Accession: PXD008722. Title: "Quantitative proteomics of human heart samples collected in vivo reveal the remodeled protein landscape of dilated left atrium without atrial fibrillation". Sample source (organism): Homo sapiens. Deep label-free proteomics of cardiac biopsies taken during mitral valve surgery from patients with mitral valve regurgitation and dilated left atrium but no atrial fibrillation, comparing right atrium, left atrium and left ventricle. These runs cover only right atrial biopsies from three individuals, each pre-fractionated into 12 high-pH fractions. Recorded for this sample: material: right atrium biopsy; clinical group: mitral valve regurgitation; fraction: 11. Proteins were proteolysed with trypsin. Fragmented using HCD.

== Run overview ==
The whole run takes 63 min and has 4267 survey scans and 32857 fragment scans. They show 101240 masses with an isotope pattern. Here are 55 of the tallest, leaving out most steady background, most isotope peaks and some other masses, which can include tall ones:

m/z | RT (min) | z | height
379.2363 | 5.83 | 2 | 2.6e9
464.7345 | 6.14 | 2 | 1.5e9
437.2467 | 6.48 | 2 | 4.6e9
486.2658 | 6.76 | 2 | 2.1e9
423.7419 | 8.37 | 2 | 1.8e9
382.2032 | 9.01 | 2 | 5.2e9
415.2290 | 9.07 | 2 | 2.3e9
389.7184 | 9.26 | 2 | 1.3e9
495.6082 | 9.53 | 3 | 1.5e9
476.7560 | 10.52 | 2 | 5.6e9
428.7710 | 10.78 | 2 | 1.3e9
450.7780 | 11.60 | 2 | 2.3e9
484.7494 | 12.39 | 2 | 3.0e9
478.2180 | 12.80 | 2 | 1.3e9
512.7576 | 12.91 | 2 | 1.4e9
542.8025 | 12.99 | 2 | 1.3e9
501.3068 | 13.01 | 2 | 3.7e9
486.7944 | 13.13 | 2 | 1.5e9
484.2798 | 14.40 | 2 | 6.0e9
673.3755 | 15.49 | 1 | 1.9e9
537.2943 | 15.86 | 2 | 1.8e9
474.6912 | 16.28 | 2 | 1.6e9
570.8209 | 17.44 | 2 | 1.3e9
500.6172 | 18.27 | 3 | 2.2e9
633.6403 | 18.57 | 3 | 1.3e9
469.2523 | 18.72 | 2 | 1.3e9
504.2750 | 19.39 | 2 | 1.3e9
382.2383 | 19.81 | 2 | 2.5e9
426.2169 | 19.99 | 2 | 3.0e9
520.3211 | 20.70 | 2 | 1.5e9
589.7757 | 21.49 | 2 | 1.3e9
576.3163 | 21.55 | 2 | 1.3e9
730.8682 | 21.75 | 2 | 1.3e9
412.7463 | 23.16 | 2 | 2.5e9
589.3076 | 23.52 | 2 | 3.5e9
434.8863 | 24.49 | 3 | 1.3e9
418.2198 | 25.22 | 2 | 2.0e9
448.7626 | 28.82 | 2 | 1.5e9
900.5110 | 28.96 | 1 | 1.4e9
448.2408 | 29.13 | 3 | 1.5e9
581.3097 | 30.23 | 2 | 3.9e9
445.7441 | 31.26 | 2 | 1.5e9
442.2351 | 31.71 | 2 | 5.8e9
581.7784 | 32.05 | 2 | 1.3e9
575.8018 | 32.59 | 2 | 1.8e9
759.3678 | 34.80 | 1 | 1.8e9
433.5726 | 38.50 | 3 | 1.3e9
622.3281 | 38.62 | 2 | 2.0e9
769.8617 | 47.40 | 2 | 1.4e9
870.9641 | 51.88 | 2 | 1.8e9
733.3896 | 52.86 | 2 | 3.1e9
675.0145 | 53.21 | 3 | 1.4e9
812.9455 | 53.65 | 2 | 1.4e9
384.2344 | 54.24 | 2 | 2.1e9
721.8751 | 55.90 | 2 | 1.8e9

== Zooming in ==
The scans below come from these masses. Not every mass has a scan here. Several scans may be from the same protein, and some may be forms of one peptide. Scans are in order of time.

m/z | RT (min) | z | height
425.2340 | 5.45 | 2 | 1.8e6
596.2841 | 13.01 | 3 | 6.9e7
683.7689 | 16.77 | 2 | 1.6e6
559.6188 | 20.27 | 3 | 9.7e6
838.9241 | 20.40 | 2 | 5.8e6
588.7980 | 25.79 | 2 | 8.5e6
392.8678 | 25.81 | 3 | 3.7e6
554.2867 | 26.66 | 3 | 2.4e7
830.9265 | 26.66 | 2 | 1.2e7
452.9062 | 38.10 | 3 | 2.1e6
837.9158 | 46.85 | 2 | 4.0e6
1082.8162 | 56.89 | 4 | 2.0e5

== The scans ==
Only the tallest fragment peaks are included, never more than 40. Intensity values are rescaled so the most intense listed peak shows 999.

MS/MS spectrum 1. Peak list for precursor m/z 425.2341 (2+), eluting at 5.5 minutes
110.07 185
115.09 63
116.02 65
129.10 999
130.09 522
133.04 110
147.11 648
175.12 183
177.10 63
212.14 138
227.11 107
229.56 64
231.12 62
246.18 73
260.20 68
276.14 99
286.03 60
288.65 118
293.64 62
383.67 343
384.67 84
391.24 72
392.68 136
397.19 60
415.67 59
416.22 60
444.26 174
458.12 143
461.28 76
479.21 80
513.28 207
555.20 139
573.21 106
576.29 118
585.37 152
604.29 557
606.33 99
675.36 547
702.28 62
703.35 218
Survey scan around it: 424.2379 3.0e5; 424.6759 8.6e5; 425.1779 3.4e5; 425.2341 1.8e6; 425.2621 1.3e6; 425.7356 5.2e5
Rank 1: SRVTC(cam)VK (confident)
Source protein: WD repeat-containing protein 20 (WDR20, Q8TBZ3)
Fragment annotation:
  129.10 y1-H2O
  130.09 y1-NH3
  133.04 immonium C(cam)
  147.11 y1
  227.11 b2-NH3
  246.18 y2
  293.64 b5-H2O++
  444.26 b4
  576.29 a5
  604.29 b5
  606.33 y5
  675.36 a6
  703.35 b6

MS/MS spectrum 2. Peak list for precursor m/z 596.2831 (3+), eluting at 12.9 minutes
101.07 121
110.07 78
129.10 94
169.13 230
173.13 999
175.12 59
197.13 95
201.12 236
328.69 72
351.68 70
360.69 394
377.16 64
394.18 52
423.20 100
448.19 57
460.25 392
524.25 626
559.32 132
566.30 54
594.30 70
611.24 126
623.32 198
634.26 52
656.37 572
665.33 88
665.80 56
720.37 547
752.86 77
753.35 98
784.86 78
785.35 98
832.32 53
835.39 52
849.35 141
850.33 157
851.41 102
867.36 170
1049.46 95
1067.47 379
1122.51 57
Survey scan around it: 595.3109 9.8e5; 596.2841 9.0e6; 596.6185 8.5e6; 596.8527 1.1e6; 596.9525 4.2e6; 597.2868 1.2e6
Rank 1: TVQQHAGETDPVTTM(ox)R (confident)
Source protein: Hydroxyacylglutathione hydrolase, mitochondrial (HAGH, Q16775)
Fragment annotation:
  101.07 immonium Q
  110.07 immonium H
  169.13 internal-PV-CO
  173.13 a2
  175.12 y1
  197.13 internal-PV
  201.12 b2
  328.69 y6-CH4SO++
  351.68 y6-H2O++
  360.69 y6++
  394.18 internal-QQH
  423.20 y3
  460.25 y4-CH4SO
  524.25 y4
  559.32 y5-CH4SO
  566.30 a5
  594.30 b5
  623.32 y5
  656.37 y6-CH4SO
  665.33 b6
  665.80 y12++
  720.37 y6
  784.86 y14-H2O++
  785.35 y14-NH3++
  835.39 y7
  851.41 b8
  1049.46 b10-H2O
  1067.47 b10
  1122.51 y10

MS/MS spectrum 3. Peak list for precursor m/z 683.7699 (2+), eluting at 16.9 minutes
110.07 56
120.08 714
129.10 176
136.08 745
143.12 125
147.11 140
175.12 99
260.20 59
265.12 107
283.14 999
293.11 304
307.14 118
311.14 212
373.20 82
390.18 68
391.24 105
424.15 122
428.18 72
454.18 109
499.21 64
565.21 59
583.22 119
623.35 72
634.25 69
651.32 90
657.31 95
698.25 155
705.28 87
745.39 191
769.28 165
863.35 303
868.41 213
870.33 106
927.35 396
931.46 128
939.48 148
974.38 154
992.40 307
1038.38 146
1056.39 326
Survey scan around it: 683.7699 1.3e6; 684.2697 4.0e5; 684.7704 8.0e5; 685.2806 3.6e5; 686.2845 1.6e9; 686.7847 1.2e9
Rank 1: FYEGTADEM(ox)C(cam)K (confident)
Source protein: Hydroxyacylglutathione hydrolase, mitochondrial (HAGH, Q16775)
Fragment annotation:
  120.08 immonium F
  129.10 y1-H2O
  136.08 immonium Y
  147.11 y1
  265.12 internal-YE-CO
  283.14 a2
  293.11 internal-YE
  307.14 y2
  311.14 b2
  390.18 y3-CH4SO
  454.18 y3
  565.21 y4-H2O
  583.22 y4
  634.25 y5-CH4SO
  698.25 y5
  705.28 y6-CH4SO
  769.28 y6
  863.35 y8-CH4SO
  870.33 y7
  927.35 y8
  992.40 y9-CH4SO
  1038.38 y9-H2O
  1056.39 y9

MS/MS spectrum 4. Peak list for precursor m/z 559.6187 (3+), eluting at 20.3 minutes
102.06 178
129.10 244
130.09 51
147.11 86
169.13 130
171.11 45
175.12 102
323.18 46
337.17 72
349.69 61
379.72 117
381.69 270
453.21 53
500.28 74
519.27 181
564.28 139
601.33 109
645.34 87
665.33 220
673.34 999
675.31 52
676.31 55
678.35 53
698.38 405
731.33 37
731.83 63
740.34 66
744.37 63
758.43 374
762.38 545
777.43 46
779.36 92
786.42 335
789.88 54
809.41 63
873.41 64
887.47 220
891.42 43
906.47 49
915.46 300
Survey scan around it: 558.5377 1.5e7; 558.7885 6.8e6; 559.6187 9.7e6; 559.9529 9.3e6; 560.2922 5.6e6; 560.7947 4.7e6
Rank 1: ARAYGPGIEPTGNM(ox)VK (probable)
Source protein: Filamin-A (FLNA, P21333)
Fragment annotation:
  102.06 immonium E
  129.10 y1-H2O
  130.09 y1-NH3
  147.11 y1
  171.11 internal-GI
  337.17 b7++
  349.69 y7-CH4SO++
  381.69 y7++
  500.28 y5-CH4SO
  519.27 b5
  564.28 y5
  601.33 y6-CH4SO
  645.34 a7
  665.33 y6
  673.34 b7
  698.38 y7-CH4SO
  744.37 y7-H2O
  758.43 a8
  762.38 y7
  786.42 b8
  873.41 y8-H2O
  887.47 a9
  891.42 y8
  915.46 b9

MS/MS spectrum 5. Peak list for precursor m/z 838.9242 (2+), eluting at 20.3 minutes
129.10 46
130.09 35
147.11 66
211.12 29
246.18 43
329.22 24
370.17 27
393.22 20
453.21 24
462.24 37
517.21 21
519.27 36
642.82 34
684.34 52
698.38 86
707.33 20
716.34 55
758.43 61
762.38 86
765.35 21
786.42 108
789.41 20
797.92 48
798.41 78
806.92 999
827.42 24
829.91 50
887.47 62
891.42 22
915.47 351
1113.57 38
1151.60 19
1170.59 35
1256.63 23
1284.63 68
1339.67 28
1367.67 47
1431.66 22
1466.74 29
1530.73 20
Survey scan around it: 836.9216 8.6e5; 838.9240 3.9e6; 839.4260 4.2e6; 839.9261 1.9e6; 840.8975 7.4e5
The same neutral mass as scan 4, in a different charge state and at about the same time. Shared peaks include scan 4's b5, b8, b9, y1, y7 and y8.
Rank 1: ARAYGPGIEPTGNM(ox)VK (confident)
Source protein: Filamin-A (FLNA, P21333)
Fragment annotation:
  129.10 y1-H2O
  130.09 y1-NH3
  147.11 y1
  211.12 b2-NH3
  246.18 y2
  329.22 y3-CH4SO
  370.17 internal-PTGN
  393.22 y3
  462.24 b4
  517.21 internal-PTGNM(ox)
  519.27 b5
  642.82 b13++
  698.38 y7-CH4SO
  707.33 b14-H2O++
  716.34 b14++
  758.43 a8
  762.38 y7
  786.42 b8
  806.92 prec-CH4SO++
  827.42 y8-CH4SO
  829.91 prec-H2O++
  887.47 a9
  891.42 y8
  915.47 b9
  1113.57 b11
  1151.60 y12-CH4SO
  1170.59 b12
  1256.63 a13
  1284.63 b13
  1367.67 b14-CH4SO
  1431.66 b14
  1466.74 b15-CH4SO
  1530.73 b15

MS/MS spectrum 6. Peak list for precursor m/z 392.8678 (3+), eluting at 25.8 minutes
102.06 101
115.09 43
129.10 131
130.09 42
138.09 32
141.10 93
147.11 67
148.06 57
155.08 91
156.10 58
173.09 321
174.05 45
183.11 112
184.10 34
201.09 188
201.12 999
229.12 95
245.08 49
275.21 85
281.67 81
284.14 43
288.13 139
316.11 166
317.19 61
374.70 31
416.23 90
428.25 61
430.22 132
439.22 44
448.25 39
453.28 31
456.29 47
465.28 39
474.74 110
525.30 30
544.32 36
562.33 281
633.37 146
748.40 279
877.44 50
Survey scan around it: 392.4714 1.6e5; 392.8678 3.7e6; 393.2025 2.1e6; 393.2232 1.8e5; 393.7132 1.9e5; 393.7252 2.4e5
Rank 1: DLAEDAPW(kyn)KK (probable)
Source protein: Filamin-A (FLNA, P21333) (or a close relative)
Fragment annotation:
  102.06 immonium E
  129.10 y1-H2O
  130.09 y1-NH3
  147.11 y1
  173.09 internal-AE-CO
  201.09 internal-AE
  201.12 a2
  229.12 b2
  245.08 internal-ED
  275.21 y2
  281.67 y4++
  288.13 internal-PW(kyn)
  316.11 internal-AED
  317.19 y5++
  374.70 y6++
  416.23 internal-PW(kyn)K
  430.22 y7-H2O++
  439.22 y7++
  448.25 y3-NH3
  465.28 y3
  474.74 y8++
  544.32 y4-H2O
  562.33 y4
  633.37 y5
  748.40 y6
  877.44 y7

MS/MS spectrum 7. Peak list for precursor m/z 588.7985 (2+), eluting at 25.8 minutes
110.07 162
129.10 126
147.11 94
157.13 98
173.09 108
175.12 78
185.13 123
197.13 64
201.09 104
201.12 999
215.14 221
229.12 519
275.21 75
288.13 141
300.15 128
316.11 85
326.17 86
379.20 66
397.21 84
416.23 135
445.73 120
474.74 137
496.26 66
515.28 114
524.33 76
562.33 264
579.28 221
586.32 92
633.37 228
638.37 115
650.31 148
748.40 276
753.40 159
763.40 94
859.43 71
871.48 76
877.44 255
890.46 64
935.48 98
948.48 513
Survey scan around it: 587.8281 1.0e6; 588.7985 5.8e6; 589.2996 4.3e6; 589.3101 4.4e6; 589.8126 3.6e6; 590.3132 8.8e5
Same neutral mass as scan 6, in a different charge state and at about the same time. The peaks in common include scan 6's b2, y1, y2, y4, y5, y6, y7 and y8++.
Rank 1: DLAEDAPW(kyn)KK (probable)
Source protein: Filamin-A (FLNA, P21333) (or a close relative)
Fragment annotation:
  129.10 y1-H2O
  147.11 y1
  157.13 internal-LA-CO
  173.09 internal-AE-CO
  185.13 internal-LA
  201.09 internal-AE
  201.12 a2
  229.12 b2
  275.21 y2
  288.13 internal-PW(kyn)
  300.15 b3
  316.11 internal-AED
  416.23 internal-PW(kyn)K
  474.74 y8++
  562.33 y4
  633.37 y5
  748.40 y6
  859.43 y7-H2O
  877.44 y7
  948.48 y8

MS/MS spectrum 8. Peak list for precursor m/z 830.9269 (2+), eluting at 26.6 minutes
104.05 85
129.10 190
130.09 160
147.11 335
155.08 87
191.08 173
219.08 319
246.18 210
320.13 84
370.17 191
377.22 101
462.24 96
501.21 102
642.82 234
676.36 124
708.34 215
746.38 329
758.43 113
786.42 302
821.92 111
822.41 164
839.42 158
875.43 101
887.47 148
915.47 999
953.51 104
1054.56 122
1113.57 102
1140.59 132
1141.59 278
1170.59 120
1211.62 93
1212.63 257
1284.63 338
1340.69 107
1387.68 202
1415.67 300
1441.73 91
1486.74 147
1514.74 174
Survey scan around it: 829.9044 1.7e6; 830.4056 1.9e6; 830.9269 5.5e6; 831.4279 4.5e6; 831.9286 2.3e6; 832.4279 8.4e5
Relative to scan 5, the neutral mass is about 15.99 Da lighter. The peaks in common include scan 5's b8, b9, b11, b12, b13, b13++, y1 and y2. Shifted by that mass, divided by the ion's charge: that scan's b14 to 1415.67, b14++ to 708.34, b15 to 1514.74, y3 to 377.22, y7 to 746.38.
Rank 1: ARAYGPGIEPTGNMVK (confident)
Source protein: Filamin-A (FLNA, P21333)
Fragment annotation:
  104.05 immonium M
  129.10 y1-H2O
  130.09 y1-NH3
  147.11 y1
  155.08 internal-GP
  246.18 y2
  370.17 internal-PTGN
  377.22 y3
  462.24 b4
  501.21 internal-PTGNM
  642.82 b13++
  708.34 b14++
  746.38 y7
  758.43 a8
  786.42 b8
  821.92 prec-H2O++
  822.41 prec-NH3++
  875.43 y8
  887.47 a9
  915.47 b9
  1113.57 b11
  1170.59 b12
  1284.63 b13
  1387.68 a14
  1415.67 b14
  1486.74 a15
  1514.74 b15
Likely co-fragmented peptide: M(ox)ATQASTLYSNNITK (2+, m/z 829.91): b2 219.08, b3 320.13, y6 676.36, y7 839.42, y10 1140.59, y11 1211.62

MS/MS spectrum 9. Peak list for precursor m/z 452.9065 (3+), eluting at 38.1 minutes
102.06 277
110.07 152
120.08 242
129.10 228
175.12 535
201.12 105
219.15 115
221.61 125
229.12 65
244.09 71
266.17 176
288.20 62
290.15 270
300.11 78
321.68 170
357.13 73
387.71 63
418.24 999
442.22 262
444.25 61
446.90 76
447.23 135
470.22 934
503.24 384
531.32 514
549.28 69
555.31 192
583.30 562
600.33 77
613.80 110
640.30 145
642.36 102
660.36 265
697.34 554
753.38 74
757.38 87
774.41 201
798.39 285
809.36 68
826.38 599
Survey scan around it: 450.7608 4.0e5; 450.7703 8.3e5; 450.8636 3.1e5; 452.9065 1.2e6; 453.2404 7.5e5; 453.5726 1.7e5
Rank 1: C(pyrocam)RGILNEIKDR (likely)
Source protein: Complement component C8 beta chain (C8B, P07358), if the peptide is right
Fragment annotation:
  102.06 immonium E
  175.12 y1
  244.09 internal-NE
  266.17 y4++
  290.15 y2
  300.11 b2
  321.68 y5-H2O++
  357.13 b3
  387.71 y6++
  418.24 y3
  442.22 a4
  444.25 y7++
  446.90 prec-H2O+++
  447.23 prec-NH3+++
  470.22 b4
  531.32 y4
  555.31 a5
  583.30 b5
  642.36 y5-H2O
  660.36 y5
  697.34 b6
  757.38 y6-NH3
  774.41 y6
  798.39 a7
  809.36 b7-NH3
  826.38 b7

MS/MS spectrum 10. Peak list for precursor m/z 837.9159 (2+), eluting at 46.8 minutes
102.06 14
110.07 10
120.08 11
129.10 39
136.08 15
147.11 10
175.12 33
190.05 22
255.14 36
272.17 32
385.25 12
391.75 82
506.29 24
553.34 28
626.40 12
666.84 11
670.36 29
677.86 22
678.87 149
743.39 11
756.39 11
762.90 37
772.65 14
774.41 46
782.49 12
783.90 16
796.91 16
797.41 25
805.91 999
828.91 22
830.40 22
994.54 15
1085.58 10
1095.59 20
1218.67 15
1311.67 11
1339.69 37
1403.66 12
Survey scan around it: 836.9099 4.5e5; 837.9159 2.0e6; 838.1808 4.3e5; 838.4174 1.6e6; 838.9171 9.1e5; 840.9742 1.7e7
Rank 1: (ac)-M(ox)EPFTNDRLQLPR (confident)
Source protein: Leucyl-cystinyl aminopeptidase (LNPEP, Q9UIQ6)
Fragment annotation:
  102.06 immonium E
  120.08 immonium F
  175.12 y1
  190.05 b1
  255.14 y2-NH3
  272.17 y2
  385.25 y3
  391.75 y6++
  506.29 y8++
  626.40 y5
  670.36 y11-NH3++
  678.87 y11++
  743.39 y12++
  782.49 y6
  805.91 prec-CH4SO++
  828.91 prec-H2O++
  994.54 y8-NH3
  1095.59 y9-NH3
  1403.66 b11

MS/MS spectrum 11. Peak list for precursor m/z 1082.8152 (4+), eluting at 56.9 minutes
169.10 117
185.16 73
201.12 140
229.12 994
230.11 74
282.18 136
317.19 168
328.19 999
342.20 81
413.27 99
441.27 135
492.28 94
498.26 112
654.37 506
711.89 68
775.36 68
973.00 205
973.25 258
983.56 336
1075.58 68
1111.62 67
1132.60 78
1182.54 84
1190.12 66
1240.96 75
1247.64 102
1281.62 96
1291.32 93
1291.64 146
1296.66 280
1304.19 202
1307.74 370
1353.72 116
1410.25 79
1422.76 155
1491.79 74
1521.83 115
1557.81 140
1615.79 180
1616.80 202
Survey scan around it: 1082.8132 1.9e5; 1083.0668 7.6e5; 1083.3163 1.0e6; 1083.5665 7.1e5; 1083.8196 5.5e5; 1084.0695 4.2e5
Rank 1: VEVLPALTDNYMYLVIDDETKEAAIVDPVQPQKVVDAAR (probable)
Source protein: Hydroxyacylglutathione hydrolase, mitochondrial (HAGH, Q16775)
Fragment annotation:
  169.10 internal-PA
  201.12 a2
  229.12 b2
  282.18 internal-LPA
  317.19 y3
  328.19 b3
  342.20 internal-EVL
  413.27 a4
  441.27 b4
  492.28 y9++
  498.26 internal-PALTD
  654.37 y12++
  711.89 y13++
  983.56 y9
  1111.62 y10
  1190.12 y22++
  1247.64 y23++
  1296.66 y35+++
  1304.19 y24++
  1307.74 y12
  1353.72 y25++
  1410.25 y26++
  1422.76 y13
  1491.79 y27++
  1521.83 y14

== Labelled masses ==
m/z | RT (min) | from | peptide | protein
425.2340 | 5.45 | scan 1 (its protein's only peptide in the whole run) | SRVTC(cam)VK | WDR20 (rests on one peptide)
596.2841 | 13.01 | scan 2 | TVQQHAGETDPVTTM(ox)R | HAGH
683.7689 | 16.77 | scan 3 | FYEGTADEM(ox)C(cam)K | HAGH
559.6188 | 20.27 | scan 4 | ARAYGPGIEPTGNM(ox)VK | FLNA
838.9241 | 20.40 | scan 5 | ARAYGPGIEPTGNM(ox)VK | FLNA
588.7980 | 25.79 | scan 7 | DLAEDAPW(kyn)KK | FLNA (or a close relative)
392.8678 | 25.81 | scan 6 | DLAEDAPW(kyn)KK | FLNA (or a close relative)
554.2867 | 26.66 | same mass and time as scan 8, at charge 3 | ARAYGPGIEPTGNMVK | FLNA
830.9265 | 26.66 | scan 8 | ARAYGPGIEPTGNMVK | FLNA
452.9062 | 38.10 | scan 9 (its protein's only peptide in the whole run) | C(pyrocam)RGILNEIKDR (uncertain) | C8B, if the peptide is right (rests on one peptide)
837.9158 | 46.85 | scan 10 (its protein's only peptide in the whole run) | (ac)-M(ox)EPFTNDRLQLPR | LNPEP (rests on one peptide)
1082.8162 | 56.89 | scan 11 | VEVLPALTDNYMYLVIDDETKEAAIVDPVQPQKVVDAAR | HAGH

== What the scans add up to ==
- Scans 2, 3 and 11: 3 peptides of Hydroxyacylglutathione hydrolase, mitochondrial (HAGH, Q16775). These scans cover residues 51-89, 192-202 and 279-294 of its 308 residues.
- Scans 4, 5, 6, 7 and 8: 2 peptides of Filamin-A (FLNA, P21333). These scans cover residues 34-43 and 284-299 of its 2647 residues. 1 of the peptides could also come from a close relative.